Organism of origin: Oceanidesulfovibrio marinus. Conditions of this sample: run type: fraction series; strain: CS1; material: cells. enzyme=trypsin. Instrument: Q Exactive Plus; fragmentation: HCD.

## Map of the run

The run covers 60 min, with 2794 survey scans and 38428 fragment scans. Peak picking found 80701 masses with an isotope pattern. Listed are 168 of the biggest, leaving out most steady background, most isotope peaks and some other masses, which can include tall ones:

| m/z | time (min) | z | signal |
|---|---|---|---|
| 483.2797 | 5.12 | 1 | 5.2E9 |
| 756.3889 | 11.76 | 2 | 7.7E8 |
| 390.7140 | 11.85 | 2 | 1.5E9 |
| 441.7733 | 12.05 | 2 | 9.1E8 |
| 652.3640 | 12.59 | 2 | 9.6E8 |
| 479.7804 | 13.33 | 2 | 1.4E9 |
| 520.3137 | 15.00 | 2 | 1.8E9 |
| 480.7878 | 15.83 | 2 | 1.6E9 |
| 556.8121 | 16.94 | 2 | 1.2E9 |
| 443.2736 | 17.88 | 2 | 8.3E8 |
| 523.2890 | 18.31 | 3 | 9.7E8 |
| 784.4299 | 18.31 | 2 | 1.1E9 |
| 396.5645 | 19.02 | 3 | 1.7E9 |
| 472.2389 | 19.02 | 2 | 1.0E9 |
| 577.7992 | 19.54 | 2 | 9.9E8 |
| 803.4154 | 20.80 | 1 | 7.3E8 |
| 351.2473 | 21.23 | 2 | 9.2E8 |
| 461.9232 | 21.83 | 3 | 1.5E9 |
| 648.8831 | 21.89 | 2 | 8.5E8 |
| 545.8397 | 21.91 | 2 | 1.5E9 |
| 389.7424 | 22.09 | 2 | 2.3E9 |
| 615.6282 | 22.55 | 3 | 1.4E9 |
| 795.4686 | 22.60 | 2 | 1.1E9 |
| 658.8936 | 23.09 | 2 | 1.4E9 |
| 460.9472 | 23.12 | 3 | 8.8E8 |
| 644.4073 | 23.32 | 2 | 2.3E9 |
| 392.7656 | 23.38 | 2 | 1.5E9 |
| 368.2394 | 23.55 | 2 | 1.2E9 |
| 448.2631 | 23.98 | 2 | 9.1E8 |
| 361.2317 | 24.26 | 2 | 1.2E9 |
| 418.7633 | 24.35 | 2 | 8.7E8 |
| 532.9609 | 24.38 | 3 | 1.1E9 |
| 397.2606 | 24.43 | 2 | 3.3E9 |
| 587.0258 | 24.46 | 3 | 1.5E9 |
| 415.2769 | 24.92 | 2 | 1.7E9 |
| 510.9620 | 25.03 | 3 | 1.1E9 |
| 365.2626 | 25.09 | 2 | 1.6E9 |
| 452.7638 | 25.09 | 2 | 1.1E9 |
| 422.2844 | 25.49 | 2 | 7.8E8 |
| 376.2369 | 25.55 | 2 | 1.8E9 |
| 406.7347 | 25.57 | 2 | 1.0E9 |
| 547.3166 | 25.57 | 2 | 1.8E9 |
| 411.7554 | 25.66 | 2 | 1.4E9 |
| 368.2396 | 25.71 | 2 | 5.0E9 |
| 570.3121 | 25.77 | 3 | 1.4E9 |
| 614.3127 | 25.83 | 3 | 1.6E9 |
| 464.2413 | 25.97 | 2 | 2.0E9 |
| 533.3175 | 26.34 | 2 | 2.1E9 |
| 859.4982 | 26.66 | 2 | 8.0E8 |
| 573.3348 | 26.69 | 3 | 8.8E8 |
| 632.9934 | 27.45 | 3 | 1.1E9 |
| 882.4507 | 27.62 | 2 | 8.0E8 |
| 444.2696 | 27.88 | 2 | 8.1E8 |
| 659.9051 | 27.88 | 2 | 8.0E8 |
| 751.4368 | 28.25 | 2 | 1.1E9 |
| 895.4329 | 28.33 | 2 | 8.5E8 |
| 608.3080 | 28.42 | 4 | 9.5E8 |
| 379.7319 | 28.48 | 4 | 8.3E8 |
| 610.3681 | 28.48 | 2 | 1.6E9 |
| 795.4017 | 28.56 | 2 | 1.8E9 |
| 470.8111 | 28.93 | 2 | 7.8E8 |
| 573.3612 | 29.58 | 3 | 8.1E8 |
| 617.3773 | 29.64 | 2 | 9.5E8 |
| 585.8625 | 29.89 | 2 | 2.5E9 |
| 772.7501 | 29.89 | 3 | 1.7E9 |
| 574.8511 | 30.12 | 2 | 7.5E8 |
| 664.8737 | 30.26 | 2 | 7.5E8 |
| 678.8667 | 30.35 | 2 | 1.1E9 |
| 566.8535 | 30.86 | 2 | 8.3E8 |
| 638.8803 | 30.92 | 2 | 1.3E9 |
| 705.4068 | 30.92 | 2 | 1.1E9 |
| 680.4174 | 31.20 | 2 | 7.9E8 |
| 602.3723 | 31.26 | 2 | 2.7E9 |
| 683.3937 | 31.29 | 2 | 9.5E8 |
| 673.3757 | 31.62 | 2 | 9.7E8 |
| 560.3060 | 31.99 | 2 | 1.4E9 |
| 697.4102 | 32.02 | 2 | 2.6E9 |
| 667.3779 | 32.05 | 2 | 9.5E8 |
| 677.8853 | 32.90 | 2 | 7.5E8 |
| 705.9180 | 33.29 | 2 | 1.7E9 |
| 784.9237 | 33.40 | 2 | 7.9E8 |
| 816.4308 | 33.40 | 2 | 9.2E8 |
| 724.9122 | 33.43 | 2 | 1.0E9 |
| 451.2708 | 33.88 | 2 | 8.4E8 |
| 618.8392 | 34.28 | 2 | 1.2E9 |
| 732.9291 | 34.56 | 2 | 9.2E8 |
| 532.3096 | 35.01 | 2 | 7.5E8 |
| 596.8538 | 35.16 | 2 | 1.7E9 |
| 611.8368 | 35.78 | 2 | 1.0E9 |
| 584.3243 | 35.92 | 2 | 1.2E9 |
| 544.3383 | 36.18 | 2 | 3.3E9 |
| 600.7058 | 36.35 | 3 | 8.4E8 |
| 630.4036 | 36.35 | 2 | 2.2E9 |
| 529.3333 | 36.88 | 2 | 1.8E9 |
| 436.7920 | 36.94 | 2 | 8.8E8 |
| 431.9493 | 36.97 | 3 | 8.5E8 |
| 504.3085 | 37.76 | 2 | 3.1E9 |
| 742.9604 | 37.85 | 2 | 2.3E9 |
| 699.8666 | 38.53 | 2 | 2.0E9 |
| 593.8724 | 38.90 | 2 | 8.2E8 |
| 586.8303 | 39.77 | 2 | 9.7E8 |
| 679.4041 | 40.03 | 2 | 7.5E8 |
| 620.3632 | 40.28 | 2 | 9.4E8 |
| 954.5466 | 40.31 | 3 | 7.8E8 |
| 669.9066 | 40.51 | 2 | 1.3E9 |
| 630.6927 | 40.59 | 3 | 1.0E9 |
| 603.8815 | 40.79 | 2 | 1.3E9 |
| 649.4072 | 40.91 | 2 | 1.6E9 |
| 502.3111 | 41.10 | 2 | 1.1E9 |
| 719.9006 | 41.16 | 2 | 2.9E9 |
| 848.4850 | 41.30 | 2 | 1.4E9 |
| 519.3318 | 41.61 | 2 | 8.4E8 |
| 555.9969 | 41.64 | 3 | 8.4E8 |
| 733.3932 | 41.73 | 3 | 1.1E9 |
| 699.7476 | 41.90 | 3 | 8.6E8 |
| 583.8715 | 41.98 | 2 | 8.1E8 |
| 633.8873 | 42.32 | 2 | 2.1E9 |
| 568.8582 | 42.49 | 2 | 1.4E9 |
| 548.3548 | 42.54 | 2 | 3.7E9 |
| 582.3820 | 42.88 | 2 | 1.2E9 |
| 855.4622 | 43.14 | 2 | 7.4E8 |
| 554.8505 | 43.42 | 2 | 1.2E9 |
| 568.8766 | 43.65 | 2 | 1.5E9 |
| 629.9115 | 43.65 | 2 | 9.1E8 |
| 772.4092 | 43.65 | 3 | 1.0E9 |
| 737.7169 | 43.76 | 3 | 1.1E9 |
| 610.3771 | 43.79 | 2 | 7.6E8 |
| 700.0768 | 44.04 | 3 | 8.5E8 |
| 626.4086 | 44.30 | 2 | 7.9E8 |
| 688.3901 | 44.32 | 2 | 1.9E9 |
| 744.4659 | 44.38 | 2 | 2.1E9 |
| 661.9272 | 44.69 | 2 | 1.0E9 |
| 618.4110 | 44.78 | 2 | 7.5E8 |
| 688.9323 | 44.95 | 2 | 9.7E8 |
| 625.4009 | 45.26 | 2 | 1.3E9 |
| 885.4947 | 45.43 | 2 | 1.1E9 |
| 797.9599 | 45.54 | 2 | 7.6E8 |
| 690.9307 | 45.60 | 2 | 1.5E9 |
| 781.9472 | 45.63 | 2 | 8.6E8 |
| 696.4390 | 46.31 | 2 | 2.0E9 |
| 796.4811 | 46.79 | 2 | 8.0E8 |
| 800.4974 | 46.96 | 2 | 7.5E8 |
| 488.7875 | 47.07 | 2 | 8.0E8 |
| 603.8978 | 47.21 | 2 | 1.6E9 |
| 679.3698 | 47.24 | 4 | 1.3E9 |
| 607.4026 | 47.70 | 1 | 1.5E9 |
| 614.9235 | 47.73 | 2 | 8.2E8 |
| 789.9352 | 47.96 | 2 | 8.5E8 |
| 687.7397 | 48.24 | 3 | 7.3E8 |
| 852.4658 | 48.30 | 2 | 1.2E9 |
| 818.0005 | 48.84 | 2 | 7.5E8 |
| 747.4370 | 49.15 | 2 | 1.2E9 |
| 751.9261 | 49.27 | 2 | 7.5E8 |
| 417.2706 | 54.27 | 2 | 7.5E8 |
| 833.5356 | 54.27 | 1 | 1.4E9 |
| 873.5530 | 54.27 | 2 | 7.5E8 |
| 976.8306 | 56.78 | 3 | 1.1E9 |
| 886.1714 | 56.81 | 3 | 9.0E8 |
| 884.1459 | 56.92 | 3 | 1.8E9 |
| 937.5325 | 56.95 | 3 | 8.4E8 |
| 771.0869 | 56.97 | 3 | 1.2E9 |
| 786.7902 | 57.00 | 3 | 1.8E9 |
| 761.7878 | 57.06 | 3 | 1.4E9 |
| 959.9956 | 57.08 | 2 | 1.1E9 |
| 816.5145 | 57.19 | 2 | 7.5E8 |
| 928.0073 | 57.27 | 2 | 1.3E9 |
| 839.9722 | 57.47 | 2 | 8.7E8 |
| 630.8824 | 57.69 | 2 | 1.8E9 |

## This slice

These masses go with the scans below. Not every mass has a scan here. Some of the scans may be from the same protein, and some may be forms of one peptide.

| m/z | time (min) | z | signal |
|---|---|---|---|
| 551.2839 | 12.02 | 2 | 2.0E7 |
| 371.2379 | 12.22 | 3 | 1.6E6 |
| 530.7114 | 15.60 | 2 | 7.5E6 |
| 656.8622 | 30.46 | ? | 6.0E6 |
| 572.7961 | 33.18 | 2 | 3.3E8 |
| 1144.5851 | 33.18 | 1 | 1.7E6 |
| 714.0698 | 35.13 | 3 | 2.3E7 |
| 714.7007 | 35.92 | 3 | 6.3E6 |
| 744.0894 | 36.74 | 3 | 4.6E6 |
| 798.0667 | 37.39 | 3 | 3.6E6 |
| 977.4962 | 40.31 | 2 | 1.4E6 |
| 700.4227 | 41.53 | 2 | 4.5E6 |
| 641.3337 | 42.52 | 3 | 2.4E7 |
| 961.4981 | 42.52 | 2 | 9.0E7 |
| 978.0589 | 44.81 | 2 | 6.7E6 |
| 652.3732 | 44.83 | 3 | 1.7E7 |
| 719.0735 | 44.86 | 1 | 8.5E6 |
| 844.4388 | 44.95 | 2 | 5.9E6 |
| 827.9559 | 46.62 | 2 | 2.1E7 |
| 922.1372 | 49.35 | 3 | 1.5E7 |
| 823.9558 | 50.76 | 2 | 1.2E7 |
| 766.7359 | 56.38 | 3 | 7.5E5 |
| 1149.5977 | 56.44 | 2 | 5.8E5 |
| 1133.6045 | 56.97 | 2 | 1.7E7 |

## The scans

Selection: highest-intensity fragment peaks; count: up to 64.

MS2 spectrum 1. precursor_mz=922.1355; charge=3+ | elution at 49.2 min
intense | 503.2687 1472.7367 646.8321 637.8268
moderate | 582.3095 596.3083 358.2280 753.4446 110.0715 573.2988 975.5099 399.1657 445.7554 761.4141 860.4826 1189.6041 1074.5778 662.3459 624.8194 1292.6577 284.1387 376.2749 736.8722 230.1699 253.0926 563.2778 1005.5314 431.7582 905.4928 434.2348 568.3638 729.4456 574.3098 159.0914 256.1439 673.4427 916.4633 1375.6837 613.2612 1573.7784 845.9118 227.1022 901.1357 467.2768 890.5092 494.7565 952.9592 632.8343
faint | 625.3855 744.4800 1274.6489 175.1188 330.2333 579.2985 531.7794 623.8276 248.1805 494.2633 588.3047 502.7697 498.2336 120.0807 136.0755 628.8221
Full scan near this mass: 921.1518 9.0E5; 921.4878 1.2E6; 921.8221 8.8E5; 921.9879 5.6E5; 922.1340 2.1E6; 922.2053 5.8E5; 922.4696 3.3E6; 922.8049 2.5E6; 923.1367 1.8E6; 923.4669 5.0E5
Peptide call: [+229.1629]-QPLGQHDWTPWDVDVVVETTGR
Estimated confidence: firm, 99%
Runners-up: none in contention
Source protein: Glyceraldehyde-3-phosphate dehydrogenase (gap, A0A6P1ZHM0)
Fragment assignments: b7 2+ = 503.2687, y13 = 1472.7367, b9 2+ = 646.8321, b9-H2O 2+ = 637.8268, b8 2+ = 596.3083, b1 = 358.2280, b5 = 753.4446, imm H = 110.0715, y9 = 975.5099, internal PWD = 399.1657, b6 2+ = 445.7554, y7 = 761.4141, y8 = 860.4826, y11 = 1189.6041, y10 = 1074.5778, y6 = 662.3459, b9 = 1292.6577, internal PW = 284.1387, y13 2+ = 736.8722, whole tag = 230.1699, internal HD = 253.0926, y5 = 563.2778, b7 = 1005.5314, y4 = 434.2348, b3 = 568.3638, imm W = 159.0914, internal PW-CO = 256.1439, prec-NH3 3+ = 916.4633, y12 = 1375.6837, internal PWDVD = 613.2612, y14 = 1573.7784, b12 2+ = 845.9118, b6 = 890.5092, b7-NH3 2+ = 494.7565, b14 2+ = 952.9592, b4 = 625.3855, b9-H2O = 1274.6489, y1 = 175.1188, a1 = 330.2333, b7-H2O 2+ = 494.2633, internal PWDV = 498.2336

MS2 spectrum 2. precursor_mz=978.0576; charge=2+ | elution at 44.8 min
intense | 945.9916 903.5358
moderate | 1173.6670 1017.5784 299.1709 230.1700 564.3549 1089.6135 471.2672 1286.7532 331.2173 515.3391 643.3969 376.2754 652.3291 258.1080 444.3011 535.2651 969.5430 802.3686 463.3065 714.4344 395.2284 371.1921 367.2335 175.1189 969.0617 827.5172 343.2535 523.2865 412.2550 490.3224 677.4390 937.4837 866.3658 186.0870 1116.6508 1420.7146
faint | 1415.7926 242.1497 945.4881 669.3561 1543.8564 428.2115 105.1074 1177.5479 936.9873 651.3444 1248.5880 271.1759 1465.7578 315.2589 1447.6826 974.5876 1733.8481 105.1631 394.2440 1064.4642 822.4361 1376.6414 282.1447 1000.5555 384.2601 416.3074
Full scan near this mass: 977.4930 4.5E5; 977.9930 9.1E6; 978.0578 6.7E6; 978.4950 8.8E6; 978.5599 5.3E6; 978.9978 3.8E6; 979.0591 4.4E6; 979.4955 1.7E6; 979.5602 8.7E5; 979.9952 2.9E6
Peptide call: QGLIQELGVNPELTSK[+229.1629]
Estimated confidence: firm, 99%
Runners-up: none in contention
Source protein: Periplasmic chaperone PpiD (DQK91_00200, A0A6P1ZM27)
Fragment assignments: y6 = 903.5358, y9 = 1173.6670, y7 = 1017.5784, b3 = 299.1709, whole tag = 230.1700, y3 = 564.3549, y10 = 1286.7532, y1 = 376.2754, b6-NH3 = 652.3291, internal QE = 258.1080, prec-NH3 2+ = 969.5430, y2 = 463.3065, b4-NH3 = 395.2284, internal IQE = 371.1921, b5-NH3 = 523.2865, b4 = 412.2550, y4 = 677.4390, b2 = 186.0870, y8 = 1116.6508, y11 = 1415.7926, internal IQ = 242.1497, b6 = 669.3561, y12 = 1543.8564, internal QELG = 428.2115, b6-H2O = 651.3444, a3 = 271.1759, b4-H2O = 394.2440, b8-NH3 = 822.4361, b3-NH3 = 282.1447, y7-NH3 = 1000.5555, a4 = 384.2601

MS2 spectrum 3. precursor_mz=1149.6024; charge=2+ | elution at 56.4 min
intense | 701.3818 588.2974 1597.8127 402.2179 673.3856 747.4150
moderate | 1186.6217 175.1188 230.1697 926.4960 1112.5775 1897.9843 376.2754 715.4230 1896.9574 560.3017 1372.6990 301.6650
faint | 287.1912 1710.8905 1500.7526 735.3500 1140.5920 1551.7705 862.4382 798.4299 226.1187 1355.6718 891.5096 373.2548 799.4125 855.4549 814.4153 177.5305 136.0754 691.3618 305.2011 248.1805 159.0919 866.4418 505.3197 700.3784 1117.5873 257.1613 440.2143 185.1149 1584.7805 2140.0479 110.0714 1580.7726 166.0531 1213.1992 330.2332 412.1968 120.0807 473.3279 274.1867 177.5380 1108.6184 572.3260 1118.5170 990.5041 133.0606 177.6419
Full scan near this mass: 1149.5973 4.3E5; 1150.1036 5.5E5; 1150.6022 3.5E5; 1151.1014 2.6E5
Peptide call: [+229.1629]-GDWIPGAWPVQDGW[+31.9898]VVVR
Estimated confidence: good, 85%
Runners-up: something unlisted, speculative, 15%
Source protein: Periplasmic chaperone PpiD (DQK91_00200, A0A6P1ZM27)
Fragment assignments: b4 = 701.3818, b3 = 588.2974, y14 = 1597.8127, b2 = 402.2179, a4 = 673.3856, y6 = 747.4150, y10 = 1186.6217, y1 = 175.1188, whole tag = 230.1697, b7 = 926.4960, b8 = 1112.5775, y16 = 1896.9574, a3 = 560.3017, y11 = 1372.6990, b1 = 287.1912, y15 = 1710.8905, y13 = 1500.7526, prec-H2O 2+ = 1140.5920, b12 = 1551.7705, y7 = 862.4382, b5 = 798.4299, internal PGA = 226.1187, y11-NH3 = 1355.6718, y3 = 373.2548, y14 2+ = 799.4125, b6 = 855.4549, imm W = 159.0919, y2-NH3 = 257.1613, internal PVQD = 440.2143, y14-NH3 = 1580.7726, internal PGAW = 412.1968, y2 = 274.1867, y8 = 990.5041

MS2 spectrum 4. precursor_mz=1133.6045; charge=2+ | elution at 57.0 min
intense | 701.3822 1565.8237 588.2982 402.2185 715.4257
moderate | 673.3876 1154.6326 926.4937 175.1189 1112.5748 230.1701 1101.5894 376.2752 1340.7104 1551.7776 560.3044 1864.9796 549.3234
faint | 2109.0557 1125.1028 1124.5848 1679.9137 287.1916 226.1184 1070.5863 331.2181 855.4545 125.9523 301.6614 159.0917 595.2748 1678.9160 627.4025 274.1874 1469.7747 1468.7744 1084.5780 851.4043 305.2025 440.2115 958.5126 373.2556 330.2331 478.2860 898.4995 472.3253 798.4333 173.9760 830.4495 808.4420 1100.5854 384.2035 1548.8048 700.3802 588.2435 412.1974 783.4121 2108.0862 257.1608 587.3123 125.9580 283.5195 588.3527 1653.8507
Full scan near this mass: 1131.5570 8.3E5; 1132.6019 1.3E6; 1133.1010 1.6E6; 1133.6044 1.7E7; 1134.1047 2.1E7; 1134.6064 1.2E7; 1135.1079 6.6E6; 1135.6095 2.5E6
Compared with scan 3, the neutral mass is about 32.00 Da lighter. Shared peaks include that scan's b5, b6, b7, b8, b12, y1, y2 and y3. Shifted by that mass: that scan's y6 to 715.4257, y7 to 830.4495, y8 to 958.5126, y10 to 1154.6326, y11 to 1340.7104.
Peptide call: [+229.1629]-GDWIPGAWPVQDGWVVVR
Estimated confidence: firm, 99%
Runners-up: none in contention
Source protein: Periplasmic chaperone PpiD (DQK91_00200, A0A6P1ZM27)
Fragment assignments: b4 = 701.3822, y14 = 1565.8237, b3 = 588.2982, b2 = 402.2185, y6 = 715.4257, a4 = 673.3876, y10 = 1154.6326, b7 = 926.4937, y1 = 175.1189, b8 = 1112.5748, whole tag = 230.1701, y11 = 1340.7104, b12 = 1551.7776, a3 = 560.3044, y16 = 1864.9796, y15 M+1 = 1679.9137, b1 = 287.1916, internal PGA = 226.1184, b6 = 855.4545, imm W = 159.0917, y15 = 1678.9160, y2 = 274.1874, y13 M+1 = 1469.7747, y13 = 1468.7744, a8 = 1084.5780, internal PVQD = 440.2115, y8 = 958.5126, y3 = 373.2556, a7 = 898.4995, y4 = 472.3253, b5 = 798.4333, y7 = 830.4495, y14-NH3 = 1548.8048, internal PGAW = 412.1974, y14 2+ = 783.4121, y2-NH3 = 257.1608

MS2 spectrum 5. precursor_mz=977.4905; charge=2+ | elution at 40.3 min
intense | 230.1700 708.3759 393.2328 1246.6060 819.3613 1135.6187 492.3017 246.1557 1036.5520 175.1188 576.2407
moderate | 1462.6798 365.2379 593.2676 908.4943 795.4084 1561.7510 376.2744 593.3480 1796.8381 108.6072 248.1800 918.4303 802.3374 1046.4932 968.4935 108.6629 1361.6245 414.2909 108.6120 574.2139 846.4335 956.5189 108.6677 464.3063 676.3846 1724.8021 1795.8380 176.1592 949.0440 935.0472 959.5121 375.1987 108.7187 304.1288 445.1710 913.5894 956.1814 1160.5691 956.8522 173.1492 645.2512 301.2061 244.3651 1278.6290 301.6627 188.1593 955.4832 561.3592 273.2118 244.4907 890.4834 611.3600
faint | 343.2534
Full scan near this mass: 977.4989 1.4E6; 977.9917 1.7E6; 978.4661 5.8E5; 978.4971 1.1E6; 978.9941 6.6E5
Peptide call: [+229.1629]-YVTDSIQVPEW[+31.9898]EAR
Estimated confidence: good, 90%
Runners-up: none in contention
Source protein: Periplasmic chaperone PpiD (DQK91_00200, A0A6P1ZM27)
Fragment assignments: whole tag = 230.1700, b4 = 708.3759, b1 = 393.2328, y10 = 1246.6060, y6 = 819.3613, b8 = 1135.6187, b2 = 492.3017, y2 = 246.1557, b7 = 1036.5520, y1 = 175.1188, y4-NH3 = 576.2407, y12 = 1462.6798, a1 = 365.2379, y4 = 593.2676, b6 = 908.4943, b5 = 795.4084, y13 = 1561.7510, b3 = 593.3480, y7 = 918.4303, y6-NH3 = 802.3374, y8 = 1046.4932, prec-H2O 2+ = 968.4935, y11 = 1361.6245, internal PEW[+31.9898]E = 574.2139, a2 = 464.3063, y3 = 375.1987, internal PEW[+31.9898] = 445.1710, internal PEW[+31.9898]EA = 645.2512, b6-H2O = 890.4834

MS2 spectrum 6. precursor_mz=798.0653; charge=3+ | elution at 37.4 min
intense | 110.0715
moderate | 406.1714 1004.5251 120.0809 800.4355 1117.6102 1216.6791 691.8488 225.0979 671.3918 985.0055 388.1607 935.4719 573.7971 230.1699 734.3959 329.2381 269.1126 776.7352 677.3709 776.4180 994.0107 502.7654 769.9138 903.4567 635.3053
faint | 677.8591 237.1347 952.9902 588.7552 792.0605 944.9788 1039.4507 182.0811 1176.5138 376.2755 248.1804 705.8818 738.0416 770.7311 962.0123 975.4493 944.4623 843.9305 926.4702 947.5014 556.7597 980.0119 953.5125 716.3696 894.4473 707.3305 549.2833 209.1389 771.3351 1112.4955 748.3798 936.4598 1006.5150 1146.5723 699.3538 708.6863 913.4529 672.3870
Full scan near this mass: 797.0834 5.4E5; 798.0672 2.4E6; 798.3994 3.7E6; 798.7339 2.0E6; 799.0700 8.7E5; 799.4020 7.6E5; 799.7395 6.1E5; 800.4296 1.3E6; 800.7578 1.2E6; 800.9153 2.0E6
Peptide call: [+229.1629]-VLNDEFGIVHGQM[+15.9949]TTVHSY
Estimated confidence: firm, 99%
Runners-up: none in contention
Source protein: Glyceraldehyde-3-phosphate dehydrogenase (gap, A0A6P1ZHM0)
Fragment assignments: imm H = 110.0715, y3 = 406.1714, b7 = 1004.5251, imm F = 120.0809, b5 = 800.4355, b8 = 1117.6102, b9 = 1216.6791, internal HS = 225.0979, b4 = 671.3918, b16-H2O 2+ = 985.0055, y3-H2O = 388.1607, b15-H2O 2+ = 935.4719, whole tag = 230.1699, b1 = 329.2381, y2 = 269.1126, prec-CH4SO 3+ = 776.7352, b10 2+ = 677.3709, b16 2+ = 994.0107, b12 2+ = 769.9138, internal VH = 237.1347, y10 2+ = 588.7552, prec-H2O 3+ = 792.0605, y9 = 1039.4507, y1 = 182.0811, y10 = 1176.5138, b11 2+ = 705.8818, y9-CH4SO = 975.4493, b6 = 947.5014, y10-CH4SO 2+ = 556.7597, y6 = 707.3305, internal VH-CO = 209.1389

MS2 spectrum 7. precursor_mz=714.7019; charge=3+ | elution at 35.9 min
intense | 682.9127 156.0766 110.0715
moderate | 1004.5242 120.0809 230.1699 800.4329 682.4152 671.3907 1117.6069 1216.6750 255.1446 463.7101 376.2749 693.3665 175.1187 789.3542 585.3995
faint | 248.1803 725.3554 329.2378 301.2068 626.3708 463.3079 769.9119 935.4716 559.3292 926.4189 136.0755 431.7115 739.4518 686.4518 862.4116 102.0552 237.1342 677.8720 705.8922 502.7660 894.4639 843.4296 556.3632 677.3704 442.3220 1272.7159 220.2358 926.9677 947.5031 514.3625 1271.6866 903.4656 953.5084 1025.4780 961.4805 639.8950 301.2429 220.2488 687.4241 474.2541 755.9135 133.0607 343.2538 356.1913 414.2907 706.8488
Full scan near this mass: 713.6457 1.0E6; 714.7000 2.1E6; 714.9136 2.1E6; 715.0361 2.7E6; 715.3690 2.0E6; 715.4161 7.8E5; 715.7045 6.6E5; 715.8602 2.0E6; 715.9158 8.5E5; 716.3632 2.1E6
Compared with scan 6, the neutral mass is about 250.09 Da lighter. Shared peaks include scan 6's b4, b5, b6, b7, b8, b9, b10 2+ and b12 2+. Moved by the same mass, divided by the ion's charge: scan 6's y3 to 156.0766 (y1 here), y9 to 789.3542 (y7 here), y10 to 926.4189 (y8 here), y10 2+ to 463.7101 (y8 2+ here).
Peptide call: [+229.1629]-VLNDEFGIVHGQM[+15.9949]TTVH
Estimated confidence: firm, 99%
Runners-up: none in contention
Source protein: Glyceraldehyde-3-phosphate dehydrogenase (gap, A0A6P1ZHM0)
Fragment assignments: y1 = 156.0766, imm H = 110.0715, b7 = 1004.5242, imm F = 120.0809, whole tag = 230.1699, b5 = 800.4329, b4 = 671.3907, b8 = 1117.6069, b9 = 1216.6750, y2 = 255.1446, y8 2+ = 463.7101, prec-CH4SO 3+ = 693.3665, y7 = 789.3542, y7-CH4SO = 725.3554, b1 = 329.2378, b12 2+ = 769.9119, b15-H2O 2+ = 935.4716, y8 = 926.4189, y8-CH4SO 2+ = 431.7115, y8-CH4SO = 862.4116, imm E = 102.0552, y2-H2O = 237.1342, b10 2+ M+1 = 677.8720, b13 2+ = 843.4296, b3 = 556.3632, b10 2+ = 677.3704, b2 = 442.3220, b6 = 947.5031, y9 = 1025.4780, y9-CH4SO = 961.4805, a1 = 301.2429, y3 = 356.1913

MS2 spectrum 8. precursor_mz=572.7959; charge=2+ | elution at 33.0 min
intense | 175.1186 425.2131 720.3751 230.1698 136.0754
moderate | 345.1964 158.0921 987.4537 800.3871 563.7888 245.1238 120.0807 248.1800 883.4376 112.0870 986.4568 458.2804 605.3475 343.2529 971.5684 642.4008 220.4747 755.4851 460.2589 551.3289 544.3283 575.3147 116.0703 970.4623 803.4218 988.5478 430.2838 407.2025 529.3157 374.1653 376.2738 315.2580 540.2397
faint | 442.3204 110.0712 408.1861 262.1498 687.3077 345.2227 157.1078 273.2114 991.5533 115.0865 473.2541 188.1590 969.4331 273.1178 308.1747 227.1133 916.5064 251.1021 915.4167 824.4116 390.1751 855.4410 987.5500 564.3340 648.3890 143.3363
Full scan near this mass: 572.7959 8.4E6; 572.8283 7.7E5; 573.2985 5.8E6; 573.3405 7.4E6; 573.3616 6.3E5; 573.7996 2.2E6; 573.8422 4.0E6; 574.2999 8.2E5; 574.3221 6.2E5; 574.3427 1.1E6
Peptide call: [+229.1629]-DLFDYSR
Estimated confidence: firm, 99%
Runners-up: none in contention
Source protein: Periplasmic chaperone PpiD (DQK91_00200, A0A6P1ZM27)
Fragment assignments: y1 = 175.1186, y3 = 425.2131, b4 = 720.3751, whole tag = 230.1698, imm Y = 136.0754, b1 = 345.1964, y1-NH3 = 158.0921, y6 = 800.3871, prec-H2O 2+ = 563.7888, y2-NH3 = 245.1238, imm F = 120.0807, b5 = 883.4376, imm R-NH3 = 112.0870, b2 = 458.2804, b3 = 605.3475, b6 = 970.4623, a2 = 430.2838, y3-H2O = 407.2025, y4 = 540.2397, y3-NH3 = 408.1861, y2 = 262.1498, y5 = 687.3077, y1-H2O = 157.1078, internal YS = 251.1021, a5 = 855.4410

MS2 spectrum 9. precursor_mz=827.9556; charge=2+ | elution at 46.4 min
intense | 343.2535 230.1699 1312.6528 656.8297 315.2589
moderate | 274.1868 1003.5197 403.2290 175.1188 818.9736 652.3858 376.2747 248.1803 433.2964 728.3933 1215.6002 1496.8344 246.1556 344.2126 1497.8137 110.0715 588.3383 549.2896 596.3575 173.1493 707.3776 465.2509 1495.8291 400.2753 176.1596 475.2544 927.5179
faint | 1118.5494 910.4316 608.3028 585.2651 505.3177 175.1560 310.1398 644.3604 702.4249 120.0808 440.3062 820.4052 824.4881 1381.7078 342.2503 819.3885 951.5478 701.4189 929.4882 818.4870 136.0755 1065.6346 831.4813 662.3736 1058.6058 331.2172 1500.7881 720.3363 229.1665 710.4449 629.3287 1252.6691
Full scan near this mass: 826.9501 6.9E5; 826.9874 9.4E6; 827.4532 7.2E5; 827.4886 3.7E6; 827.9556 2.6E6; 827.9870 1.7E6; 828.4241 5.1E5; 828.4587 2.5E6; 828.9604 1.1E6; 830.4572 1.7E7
Peptide call: [+229.1629]-LPPDFQPLDEVR
Estimated confidence: firm, 99%
Runners-up: none in contention
Source protein: Periplasmic chaperone PpiD (DQK91_00200, A0A6P1ZM27)
Fragment assignments: b1 = 343.2535, whole tag = 230.1699, y11 = 1312.6528, y11 2+ = 656.8297, a1 = 315.2589, y2 = 274.1868, y8 = 1003.5197, y3 = 403.2290, y1 = 175.1188, b4 = 652.3858, y6 = 728.3933, y10 = 1215.6002, b6 = 927.5179, y9 = 1118.5494, y10 2+ = 608.3028, internal PPDFQ = 585.2651, internal PPD = 310.1398, imm F = 120.0808, b2 = 440.3062, b10 = 1381.7078, b9 = 1252.6691
Further peaks fit a co-eluting peptide: [+229.1629]-NMLLQNLYGK[+229.1629] [z=2] - y1 = 376.2747, y2 = 433.2964, b2 = 475.2544, b3 = 588.3383, y3 = 596.3575, b4 = 701.4189, y6 = 951.5478

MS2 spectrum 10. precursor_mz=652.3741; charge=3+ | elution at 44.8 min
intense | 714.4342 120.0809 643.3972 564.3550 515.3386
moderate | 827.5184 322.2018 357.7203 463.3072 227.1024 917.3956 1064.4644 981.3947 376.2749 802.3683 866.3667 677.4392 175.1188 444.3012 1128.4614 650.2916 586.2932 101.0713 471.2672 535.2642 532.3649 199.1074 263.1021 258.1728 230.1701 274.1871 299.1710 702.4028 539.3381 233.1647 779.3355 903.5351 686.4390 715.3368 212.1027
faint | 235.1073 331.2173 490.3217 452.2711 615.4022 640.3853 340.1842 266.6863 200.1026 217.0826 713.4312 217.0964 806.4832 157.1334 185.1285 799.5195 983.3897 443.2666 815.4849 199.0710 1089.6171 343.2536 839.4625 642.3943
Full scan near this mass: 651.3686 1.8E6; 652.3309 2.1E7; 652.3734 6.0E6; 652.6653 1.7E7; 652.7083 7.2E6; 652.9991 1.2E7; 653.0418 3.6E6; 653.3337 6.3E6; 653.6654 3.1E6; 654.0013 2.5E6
Same neutral mass as scan 2, in a different charge state and at about the same time. Shared peaks include that scan's b3, y1, y2, y3, y4 and y6.
Peptide call: QGLIQELGVNPELTSK[+229.1629]
Estimated confidence: firm, 99%
Runners-up: none in contention
Source protein: Periplasmic chaperone PpiD (DQK91_00200, A0A6P1ZM27)
Fragment assignments: y3 = 564.3550, y2 = 463.3072, y1 = 376.2749, y4 = 677.4392, a1 = 101.0713, whole tag = 230.1701, b3 = 299.1710, y6 = 903.5351, y6 2+ = 452.2711, y5 = 806.4832, y6-H2O 2+ = 443.2666, b8 = 839.4625

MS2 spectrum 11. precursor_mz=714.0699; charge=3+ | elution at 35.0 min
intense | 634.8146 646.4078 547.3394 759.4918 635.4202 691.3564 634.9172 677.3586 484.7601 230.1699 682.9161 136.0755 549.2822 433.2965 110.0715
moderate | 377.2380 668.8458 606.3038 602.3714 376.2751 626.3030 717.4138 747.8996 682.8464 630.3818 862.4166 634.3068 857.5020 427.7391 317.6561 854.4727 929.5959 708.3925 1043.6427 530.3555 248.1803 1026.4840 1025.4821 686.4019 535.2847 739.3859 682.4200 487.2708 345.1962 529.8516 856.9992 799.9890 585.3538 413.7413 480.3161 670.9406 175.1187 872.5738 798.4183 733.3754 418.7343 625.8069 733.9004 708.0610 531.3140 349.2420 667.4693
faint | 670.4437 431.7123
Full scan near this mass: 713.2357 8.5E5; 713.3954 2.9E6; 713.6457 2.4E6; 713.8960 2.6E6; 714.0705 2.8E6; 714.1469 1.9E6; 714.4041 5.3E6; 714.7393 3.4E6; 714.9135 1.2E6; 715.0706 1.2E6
Peptide call: [+229.1629]-FPGVSHNENGLIVNGK[+229.1629]
Estimated confidence: firm, 99%
Runners-up: none in contention
Source protein: Glyceraldehyde-3-phosphate dehydrogenase (gap, A0A6P1ZHM0)
Fragment assignments: b10 2+ = 634.8146, y4 = 646.4078, y3 = 547.3394, y5 = 759.4918, b11 2+ = 691.3564, b7 2+ = 484.7601, whole tag = 230.1699, b8 2+ = 549.2822, y2 = 433.2965, imm H = 110.0715, b1 = 377.2380, b9 2+ = 606.3038, y1 = 376.2751, b10-NH3 2+ = 626.3030, b5 = 717.4138, b12 2+ = 747.8996, b11-NH3 2+ = 682.8464, b4 = 630.3818, b6 2+ = 427.7391, b6 = 854.4727, y7 = 929.5959, prec-NH3 3+ = 708.3925, y8 = 1043.6427, b12-NH3 2+ = 739.3859, y6 = 872.5738, b6-H2O 2+ = 418.7343, b10-H2O 2+ = 625.8069, prec-H2O 3+ = 708.0610, b3 = 531.3140, a1 = 349.2420

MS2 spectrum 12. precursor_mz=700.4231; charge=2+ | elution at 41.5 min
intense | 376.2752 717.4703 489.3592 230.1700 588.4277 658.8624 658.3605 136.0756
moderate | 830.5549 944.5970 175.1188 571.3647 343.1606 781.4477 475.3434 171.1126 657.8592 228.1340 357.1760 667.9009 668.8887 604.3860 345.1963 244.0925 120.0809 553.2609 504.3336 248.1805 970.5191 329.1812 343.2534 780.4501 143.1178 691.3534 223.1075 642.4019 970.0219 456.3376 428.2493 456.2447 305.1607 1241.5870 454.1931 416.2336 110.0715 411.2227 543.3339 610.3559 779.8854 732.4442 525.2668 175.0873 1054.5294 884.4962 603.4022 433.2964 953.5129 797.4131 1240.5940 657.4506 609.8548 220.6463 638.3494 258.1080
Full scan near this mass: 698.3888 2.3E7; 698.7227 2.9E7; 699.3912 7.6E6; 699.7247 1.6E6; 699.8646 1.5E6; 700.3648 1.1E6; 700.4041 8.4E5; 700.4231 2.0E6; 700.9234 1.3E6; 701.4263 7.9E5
Peptide call: VAGDLNLEVLK[+229.1629]
Estimated confidence: firm, 99%
Runners-up: none in contention
Source protein: Periplasmic chaperone PpiD (DQK91_00200, A0A6P1ZM27)
Fragment assignments: y1 = 376.2752, y4 = 717.4703, y2 = 489.3592, whole tag = 230.1700, y3 = 588.4277, y5 = 830.5549, y6 = 944.5970, b4 = 343.1606, b2 = 171.1126, b3 = 228.1340, internal NLE = 357.1760, internal AGD = 244.0925, b6-NH3 = 553.2609, a2 = 143.1178, a5 = 428.2493, b5 = 456.2447

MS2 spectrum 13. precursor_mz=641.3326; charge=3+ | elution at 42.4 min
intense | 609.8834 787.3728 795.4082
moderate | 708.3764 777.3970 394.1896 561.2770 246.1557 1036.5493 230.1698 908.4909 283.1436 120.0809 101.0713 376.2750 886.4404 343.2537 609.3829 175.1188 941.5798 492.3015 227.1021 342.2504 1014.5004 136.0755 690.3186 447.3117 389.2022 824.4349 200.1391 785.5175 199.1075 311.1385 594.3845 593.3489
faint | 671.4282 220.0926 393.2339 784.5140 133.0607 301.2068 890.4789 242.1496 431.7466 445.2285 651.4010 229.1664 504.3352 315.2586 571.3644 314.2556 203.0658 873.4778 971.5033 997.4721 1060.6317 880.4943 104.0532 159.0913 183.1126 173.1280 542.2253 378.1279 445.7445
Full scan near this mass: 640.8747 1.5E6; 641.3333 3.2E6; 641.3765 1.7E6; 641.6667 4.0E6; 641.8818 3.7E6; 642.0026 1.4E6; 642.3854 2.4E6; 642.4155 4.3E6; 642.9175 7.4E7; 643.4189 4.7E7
Compared with scan 5, the neutral mass is about 31.99 Da lighter. Shared peaks include scan 5's b2, b3, b4, b5, b6, b7, y1 and y2. Shifted by that mass: scan 5's y4 to 561.2770, y6 to 787.3728, y7 to 886.4404, y8 to 1014.5004.
Peptide call: [+229.1629]-YVTDSIQVPEWEAR
Estimated confidence: firm, 99%
Runners-up: none in contention
Source protein: Periplasmic chaperone PpiD (DQK91_00200, A0A6P1ZM27)
Fragment assignments: y6 = 787.3728, b5 = 795.4082, b4 = 708.3764, b5-H2O = 777.3970, y6 2+ = 394.1896, y4 = 561.2770, y2 = 246.1557, b7 = 1036.5493, whole tag = 230.1698, b6 = 908.4909, imm Q = 101.0713, y7 = 886.4404, y1 = 175.1188, b2 = 492.3015, internal PE = 227.1021, y8 = 1014.5004, imm Y = 136.0755, y5 = 690.3186, internal PE-CO = 199.1075, b3 = 593.3489, b1 = 393.2339, b6-H2O = 890.4789, internal IQ = 242.1496, internal DS = 203.0658, y8-NH3 = 997.4721, a6 = 880.4943, imm W = 159.0913, internal PEWE = 542.2253

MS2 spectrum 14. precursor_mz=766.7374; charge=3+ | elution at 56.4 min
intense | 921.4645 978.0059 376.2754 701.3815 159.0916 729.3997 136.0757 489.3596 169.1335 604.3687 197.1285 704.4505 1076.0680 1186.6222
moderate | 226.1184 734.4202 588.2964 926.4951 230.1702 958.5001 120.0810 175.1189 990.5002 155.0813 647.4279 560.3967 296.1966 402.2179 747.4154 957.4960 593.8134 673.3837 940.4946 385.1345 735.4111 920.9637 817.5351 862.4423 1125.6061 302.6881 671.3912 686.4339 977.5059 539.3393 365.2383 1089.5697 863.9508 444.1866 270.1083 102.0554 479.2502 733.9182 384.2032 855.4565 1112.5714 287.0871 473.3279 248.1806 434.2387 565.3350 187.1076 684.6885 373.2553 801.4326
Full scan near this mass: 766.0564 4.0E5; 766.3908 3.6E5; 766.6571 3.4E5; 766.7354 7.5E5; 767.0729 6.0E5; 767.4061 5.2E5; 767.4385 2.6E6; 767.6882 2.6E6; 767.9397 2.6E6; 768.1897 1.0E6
Same neutral mass as scan 3, in a different charge state and at about the same time. Recurring here: scan 3's b7, b8, y1, y3, y6, y7, y8 and y10.
Peptide call: [+229.1629]-GDWIPGAWPVQDGW[+31.9898]VVVR
Estimated confidence: good, 85%
Runners-up: something unlisted, speculative, 15%
Source protein: Periplasmic chaperone PpiD (DQK91_00200, A0A6P1ZM27)
Fragment assignments: b4 = 701.3815, imm W = 159.0916, y10 = 1186.6222, internal PGA = 226.1184, b3 = 588.2964, b7 = 926.4951, whole tag = 230.1702, y1 = 175.1189, y8 = 990.5002, b2 = 402.2179, y6 = 747.4154, y10 2+ = 593.8134, a4 = 673.3837, y7 = 862.4423, y9 = 1089.5697, b6 = 855.4565, b8 = 1112.5714, y3 = 373.2553

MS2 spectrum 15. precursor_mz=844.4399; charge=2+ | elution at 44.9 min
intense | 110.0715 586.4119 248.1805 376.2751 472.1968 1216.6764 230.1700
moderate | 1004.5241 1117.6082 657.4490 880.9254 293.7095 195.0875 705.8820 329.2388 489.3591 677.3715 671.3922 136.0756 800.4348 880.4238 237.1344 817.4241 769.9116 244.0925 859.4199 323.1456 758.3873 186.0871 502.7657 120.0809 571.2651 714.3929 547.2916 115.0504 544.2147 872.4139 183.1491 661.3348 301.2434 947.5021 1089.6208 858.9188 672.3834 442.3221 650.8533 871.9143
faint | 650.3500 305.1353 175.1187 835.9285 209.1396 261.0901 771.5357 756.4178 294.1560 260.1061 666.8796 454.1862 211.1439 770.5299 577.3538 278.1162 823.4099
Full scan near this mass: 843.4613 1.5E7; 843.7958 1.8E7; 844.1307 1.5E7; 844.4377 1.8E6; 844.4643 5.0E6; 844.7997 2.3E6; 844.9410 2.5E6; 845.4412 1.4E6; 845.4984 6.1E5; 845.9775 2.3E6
Against scan 7, the neutral mass is about 454.22 Da lighter. The peaks in common include scan 7's b4, b5, b6, b7, b8, b9, b10 2+ and b12 2+. Moved by the same mass: that scan's y8 to 472.1968 (y4 here), y9 to 571.2651 (y5 here).
Peptide call: [+229.1629]-VLNDEFGIVHGQM
Estimated confidence: firm, 99%
Runners-up: none in contention
Source protein: Glyceraldehyde-3-phosphate dehydrogenase (gap, A0A6P1ZHM0)
Fragment assignments: imm H = 110.0715, y4 = 472.1968, b9 = 1216.6764, whole tag = 230.1700, b7 = 1004.5241, b8 = 1117.6082, b11 2+ = 705.8820, b1 = 329.2388, b10 2+ = 677.3715, b4 = 671.3922, b5 = 800.4348, b12 2+ = 769.9116, internal HGQ = 323.1456, imm F = 120.0809, y5 = 571.2651, a1 = 301.2434, b6 = 947.5021, b2 = 442.3221, prec-NH3 2+ = 835.9285, y2-NH3 = 261.0901, internal VHG = 294.1560, y2-H2O = 260.1061, y4-H2O = 454.1862, y2 = 278.1162

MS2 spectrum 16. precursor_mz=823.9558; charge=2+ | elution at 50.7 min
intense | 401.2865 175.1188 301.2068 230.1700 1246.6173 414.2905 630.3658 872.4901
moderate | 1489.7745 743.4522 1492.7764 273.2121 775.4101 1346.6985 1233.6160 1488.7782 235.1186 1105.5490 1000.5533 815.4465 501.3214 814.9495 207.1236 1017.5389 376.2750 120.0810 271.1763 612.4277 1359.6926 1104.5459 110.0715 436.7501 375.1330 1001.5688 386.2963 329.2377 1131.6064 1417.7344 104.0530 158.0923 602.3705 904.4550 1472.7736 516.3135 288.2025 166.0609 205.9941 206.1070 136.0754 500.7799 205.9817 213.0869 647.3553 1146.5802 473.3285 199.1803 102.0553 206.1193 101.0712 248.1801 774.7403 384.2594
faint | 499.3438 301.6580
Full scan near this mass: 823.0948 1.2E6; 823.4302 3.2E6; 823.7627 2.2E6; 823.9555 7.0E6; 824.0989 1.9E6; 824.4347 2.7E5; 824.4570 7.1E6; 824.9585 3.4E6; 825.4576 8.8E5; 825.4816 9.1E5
Peptide call: [+229.1629]-ALSELEQMDLIR
Estimated confidence: firm, 99%
Runners-up: none in contention
Source protein: Phosphonate metabolism transcriptional regulator PhnF (phnF, A0A6P1ZIZ9)
Fragment assignments: y3 = 401.2865, y1 = 175.1188, b1 = 301.2068, whole tag = 230.1700, b9 = 1246.6173, b2 = 414.2905, b4 = 630.3658, b6 = 872.4901, b5 = 743.4522, a1 = 273.2121, y6 = 775.4101, y11 = 1346.6985, y10 = 1233.6160, b7 = 1000.5533, prec-NH3 2+ = 815.4465, b3 = 501.3214, prec-H2O 2+ = 814.9495, y8 = 1017.5389, y2-NH3 = 271.1763, b10 = 1359.6926, internal QMD = 375.1330, a2 = 386.2963, imm M = 104.0530, y1-NH3 = 158.0923, a4 = 602.3705, y7 = 904.4550, b11 = 1472.7736, y4 = 516.3135, y2 = 288.2025, y5 = 647.3553, y9 = 1146.5802, a3 = 473.3285, imm E = 102.0553, imm Q = 101.0712, y3-NH3 = 384.2594

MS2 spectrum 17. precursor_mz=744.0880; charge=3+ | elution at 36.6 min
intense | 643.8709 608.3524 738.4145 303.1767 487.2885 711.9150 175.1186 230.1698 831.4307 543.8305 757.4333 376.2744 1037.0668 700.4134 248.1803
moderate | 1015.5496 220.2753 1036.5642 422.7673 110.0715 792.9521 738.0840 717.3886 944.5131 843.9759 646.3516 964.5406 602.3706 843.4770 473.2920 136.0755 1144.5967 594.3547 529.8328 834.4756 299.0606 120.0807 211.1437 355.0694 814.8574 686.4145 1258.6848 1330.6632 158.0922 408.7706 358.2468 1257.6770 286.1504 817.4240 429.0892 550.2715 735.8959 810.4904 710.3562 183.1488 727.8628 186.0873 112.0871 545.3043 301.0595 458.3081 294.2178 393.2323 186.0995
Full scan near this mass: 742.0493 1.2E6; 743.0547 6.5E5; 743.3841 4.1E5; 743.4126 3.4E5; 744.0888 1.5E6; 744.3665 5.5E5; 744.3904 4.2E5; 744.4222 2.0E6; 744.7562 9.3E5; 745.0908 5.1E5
Peptide call: [+229.1629]-K[+229.1629]QEELEALNATLEQR
Estimated confidence: firm, 99%
Runners-up: none in contention
Source protein: Uncharacterized protein (DQK91_01845, A0A6P1ZQ47)
Fragment assignments: b7 2+ = 643.8709, b6 2+ = 608.3524, prec-NH3 3+ = 738.4145, y2 = 303.1767, b4 2+ = 487.2885, y1 = 175.1186, whole tag = 230.1698, y7 = 831.4307, b5 2+ = 543.8305, b9 2+ = 757.4333, b8 2+ = 700.4134, y9 = 1015.5496, b3 2+ = 422.7673, b10 2+ = 792.9521, prec-H2O 3+ = 738.0840, y6 = 717.3886, y8 = 944.5131, b11 2+ M+1 = 843.9759, y5 = 646.3516, b13 2+ = 964.5406, b11 2+ = 843.4770, y10 = 1144.5967, b11-H2O 2+ = 834.4756, y11 M+1 = 1258.6848, y1-NH3 = 158.0922, b2 2+ = 358.2468, y11 = 1257.6770, y2-NH3 = 286.1504, internal NA = 186.0873, imm R-NH3 = 112.0871, y4 = 545.3043, b1 2+ = 294.2178

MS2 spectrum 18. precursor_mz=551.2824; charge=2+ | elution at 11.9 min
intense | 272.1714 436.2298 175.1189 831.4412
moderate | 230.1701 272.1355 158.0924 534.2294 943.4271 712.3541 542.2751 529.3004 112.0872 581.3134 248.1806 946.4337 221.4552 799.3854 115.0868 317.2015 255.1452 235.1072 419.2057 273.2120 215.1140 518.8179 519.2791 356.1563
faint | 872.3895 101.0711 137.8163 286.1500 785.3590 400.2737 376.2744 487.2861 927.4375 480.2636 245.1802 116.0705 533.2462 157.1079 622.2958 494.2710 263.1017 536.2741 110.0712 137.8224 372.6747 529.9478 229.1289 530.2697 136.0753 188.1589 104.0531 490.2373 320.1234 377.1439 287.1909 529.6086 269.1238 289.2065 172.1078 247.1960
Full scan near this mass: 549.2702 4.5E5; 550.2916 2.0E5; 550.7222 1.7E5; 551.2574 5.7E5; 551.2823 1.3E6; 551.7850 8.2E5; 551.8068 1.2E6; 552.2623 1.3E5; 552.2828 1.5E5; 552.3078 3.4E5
Peptide call: [+229.1629]-SYTMSQR
Estimated confidence: firm, 98%
Runners-up: none in contention
Source protein: Glyceraldehyde-3-phosphate dehydrogenase (gap, A0A6P1ZHM0)
Fragment assignments: y1 = 175.1189, whole tag = 230.1701, y1-NH3 = 158.0924, b4 = 712.3541, prec-H2O 2+ = 542.2751, imm R-NH3 = 112.0872, b3 = 581.3134, b5 = 799.3854, b1 = 317.2015, imm Q = 101.0711, y2-NH3 = 286.1500, y6 = 785.3590, b6 = 927.4375, b2 = 480.2636, y1-H2O = 157.1079, y5 = 622.2958, imm Y = 136.0753, imm M = 104.0531, a1 = 289.2065

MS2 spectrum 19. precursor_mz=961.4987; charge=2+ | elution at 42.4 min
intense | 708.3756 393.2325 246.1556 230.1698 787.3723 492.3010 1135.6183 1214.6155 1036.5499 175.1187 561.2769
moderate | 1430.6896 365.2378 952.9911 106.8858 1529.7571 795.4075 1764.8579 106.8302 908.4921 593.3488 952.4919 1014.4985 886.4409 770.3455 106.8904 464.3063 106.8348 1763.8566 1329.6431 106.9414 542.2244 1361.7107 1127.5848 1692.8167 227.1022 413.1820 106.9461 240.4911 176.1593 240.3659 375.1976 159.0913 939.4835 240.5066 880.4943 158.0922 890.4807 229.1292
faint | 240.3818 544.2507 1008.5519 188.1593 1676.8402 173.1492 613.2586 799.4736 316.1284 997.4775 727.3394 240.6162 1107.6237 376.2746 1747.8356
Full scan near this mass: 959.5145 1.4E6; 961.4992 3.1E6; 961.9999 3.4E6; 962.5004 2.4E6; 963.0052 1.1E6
Same neutral mass as scan 13, in a different charge state and at about the same time. Recurring here: scan 13's b6, b7, y1, y2, y4, y6, y7 and y8.
Peptide call: [+229.1629]-YVTDSIQVPEWEAR
Estimated confidence: firm, 99%
Runners-up: none in contention
Source protein: Periplasmic chaperone PpiD (DQK91_00200, A0A6P1ZM27)
Fragment assignments: b4 = 708.3756, b1 = 393.2325, y2 = 246.1556, whole tag = 230.1698, y6 = 787.3723, b2 = 492.3010, b8 = 1135.6183, y10 = 1214.6155, b7 = 1036.5499, y1 = 175.1187, y4 = 561.2769, y12 = 1430.6896, a1 = 365.2378, prec-H2O 2+ M+1 = 952.9911, y13 = 1529.7571, b5 = 795.4075, b6 = 908.4921, b3 = 593.3488, prec-H2O 2+ = 952.4919, y8 = 1014.4985, y7 = 886.4409, y6-NH3 = 770.3455, a2 = 464.3063, y11 = 1329.6431, internal PEWE = 542.2244, b10 = 1361.7107, y9 = 1127.5848, internal PE = 227.1022, internal PEW = 413.1820, y3 = 375.1976, imm W = 159.0913, a6 = 880.4943, y1-NH3 = 158.0922, b6-H2O = 890.4807, y2-NH3 = 229.1292, y4-NH3 = 544.2507, a7 = 1008.5519, b12 = 1676.8402, internal PEWEA = 613.2586, internal EW = 316.1284, y8-NH3 = 997.4775, a8 = 1107.6237

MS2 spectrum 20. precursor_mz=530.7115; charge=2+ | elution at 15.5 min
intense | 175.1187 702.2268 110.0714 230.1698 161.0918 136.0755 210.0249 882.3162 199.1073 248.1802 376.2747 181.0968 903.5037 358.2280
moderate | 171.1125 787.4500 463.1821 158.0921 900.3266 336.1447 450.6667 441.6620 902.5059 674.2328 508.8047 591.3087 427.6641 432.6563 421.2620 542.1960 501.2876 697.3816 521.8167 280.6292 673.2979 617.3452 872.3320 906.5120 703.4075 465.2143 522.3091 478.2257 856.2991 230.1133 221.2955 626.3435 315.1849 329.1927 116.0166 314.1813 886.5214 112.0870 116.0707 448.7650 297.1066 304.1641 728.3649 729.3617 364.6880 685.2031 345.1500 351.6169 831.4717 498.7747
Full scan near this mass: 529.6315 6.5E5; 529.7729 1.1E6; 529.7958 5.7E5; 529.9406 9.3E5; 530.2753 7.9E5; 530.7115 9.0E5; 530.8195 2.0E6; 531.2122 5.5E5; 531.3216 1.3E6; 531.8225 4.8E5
Peptide call: none found

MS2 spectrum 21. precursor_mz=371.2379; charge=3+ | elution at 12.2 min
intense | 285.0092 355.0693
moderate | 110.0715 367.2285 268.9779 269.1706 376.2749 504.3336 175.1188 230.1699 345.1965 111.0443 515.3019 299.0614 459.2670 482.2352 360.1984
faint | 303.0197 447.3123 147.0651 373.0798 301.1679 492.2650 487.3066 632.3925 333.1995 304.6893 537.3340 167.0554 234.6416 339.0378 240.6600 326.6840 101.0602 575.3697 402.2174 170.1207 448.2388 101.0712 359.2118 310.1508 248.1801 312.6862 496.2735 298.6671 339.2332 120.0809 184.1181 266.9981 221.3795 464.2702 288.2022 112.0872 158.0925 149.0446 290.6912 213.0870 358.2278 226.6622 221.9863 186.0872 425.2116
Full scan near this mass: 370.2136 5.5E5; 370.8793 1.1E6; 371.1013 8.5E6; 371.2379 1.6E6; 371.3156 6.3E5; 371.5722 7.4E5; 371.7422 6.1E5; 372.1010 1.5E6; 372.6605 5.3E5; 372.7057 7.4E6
Peptide call: [+229.1629]-HLGAGAK[+229.1629]
Estimated confidence: firm, 99%
Runners-up: none in contention
Source protein: Glyceraldehyde-3-phosphate dehydrogenase (gap, A0A6P1ZHM0)
Fragment assignments: imm H = 110.0715, b1 = 367.2285, b3 2+ = 269.1706, y1 = 376.2749, y3 = 504.3336, whole tag = 230.1699, y2 = 447.3123, y3-NH3 = 487.3066, y5 = 632.3925, b5 2+ = 333.1995, b4 2+ = 304.6893, b3 = 537.3340, b2 2+ = 240.6600, y4 = 575.3697, a1 = 339.2332, b1 2+ = 184.1181, internal GAG = 186.0872

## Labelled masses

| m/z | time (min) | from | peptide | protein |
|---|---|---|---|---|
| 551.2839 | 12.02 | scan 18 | [+229.1629]-SYTMSQR | gap |
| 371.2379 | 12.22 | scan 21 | [+229.1629]-HLGAGAK[+229.1629] | gap |
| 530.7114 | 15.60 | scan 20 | unknown | - |
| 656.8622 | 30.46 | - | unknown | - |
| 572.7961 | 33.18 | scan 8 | [+229.1629]-DLFDYSR | Periplasmic chaperone PpiD (A0A6P1ZM27) |
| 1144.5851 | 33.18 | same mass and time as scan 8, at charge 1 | [+229.1629]-DLFDYSR | Periplasmic chaperone PpiD (A0A6P1ZM27) |
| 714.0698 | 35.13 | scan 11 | [+229.1629]-FPGVSHNENGLIVNGK[+229.1629] | gap |
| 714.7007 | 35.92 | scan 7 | [+229.1629]-VLNDEFGIVHGQM[+15.9949]TTVH | gap |
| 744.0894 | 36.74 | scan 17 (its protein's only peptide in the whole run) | [+229.1629]-K[+229.1629]QEELEALNATLEQR | Uncharacterized protein (A0A6P1ZQ47) (rests on one peptide) |
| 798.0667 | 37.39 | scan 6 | [+229.1629]-VLNDEFGIVHGQM[+15.9949]TTVHSY | gap |
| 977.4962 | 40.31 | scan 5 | [+229.1629]-YVTDSIQVPEW[+31.9898]EAR | Periplasmic chaperone PpiD (A0A6P1ZM27) |
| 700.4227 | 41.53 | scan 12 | VAGDLNLEVLK[+229.1629] | Periplasmic chaperone PpiD (A0A6P1ZM27) |
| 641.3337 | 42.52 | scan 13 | [+229.1629]-YVTDSIQVPEWEAR | Periplasmic chaperone PpiD (A0A6P1ZM27) |
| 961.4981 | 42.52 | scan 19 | [+229.1629]-YVTDSIQVPEWEAR | Periplasmic chaperone PpiD (A0A6P1ZM27) |
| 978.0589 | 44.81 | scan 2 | QGLIQELGVNPELTSK[+229.1629] | Periplasmic chaperone PpiD (A0A6P1ZM27) |
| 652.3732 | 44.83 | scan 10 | QGLIQELGVNPELTSK[+229.1629] | Periplasmic chaperone PpiD (A0A6P1ZM27) |
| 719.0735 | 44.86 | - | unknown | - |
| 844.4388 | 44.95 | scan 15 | [+229.1629]-VLNDEFGIVHGQM | gap |
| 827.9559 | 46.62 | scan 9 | [+229.1629]-LPPDFQPLDEVR | Periplasmic chaperone PpiD (A0A6P1ZM27) |
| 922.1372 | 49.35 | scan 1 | [+229.1629]-QPLGQHDWTPWDVDVVVETTGR | gap |
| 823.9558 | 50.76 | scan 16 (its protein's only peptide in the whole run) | [+229.1629]-ALSELEQMDLIR | phnF (rests on one peptide) |
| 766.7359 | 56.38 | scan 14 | [+229.1629]-GDWIPGAWPVQDGW[+31.9898]VVVR | Periplasmic chaperone PpiD (A0A6P1ZM27) |
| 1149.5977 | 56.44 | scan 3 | [+229.1629]-GDWIPGAWPVQDGW[+31.9898]VVVR | Periplasmic chaperone PpiD (A0A6P1ZM27) |
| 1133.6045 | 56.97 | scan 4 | [+229.1629]-GDWIPGAWPVQDGWVVVR | Periplasmic chaperone PpiD (A0A6P1ZM27) |

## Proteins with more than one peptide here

- Scans 1, 6, 7, 11, 15, 18 and 21: 7 peptides of Glyceraldehyde-3-phosphate dehydrogenase (gap, A0A6P1ZHM0). These scans cover residues 54-69, 76-97, 107-113 and 161-184 of its 332 residues.
- Scans 2, 3, 4, 5, 8, 9, 10, 12, 13, 14 and 19: 6 peptides of Periplasmic chaperone PpiD (DQK91_00200, A0A6P1ZM27). These scans cover residues 164-184, 415-425, 477-488, 537-552 and 559-576 of its 630 residues.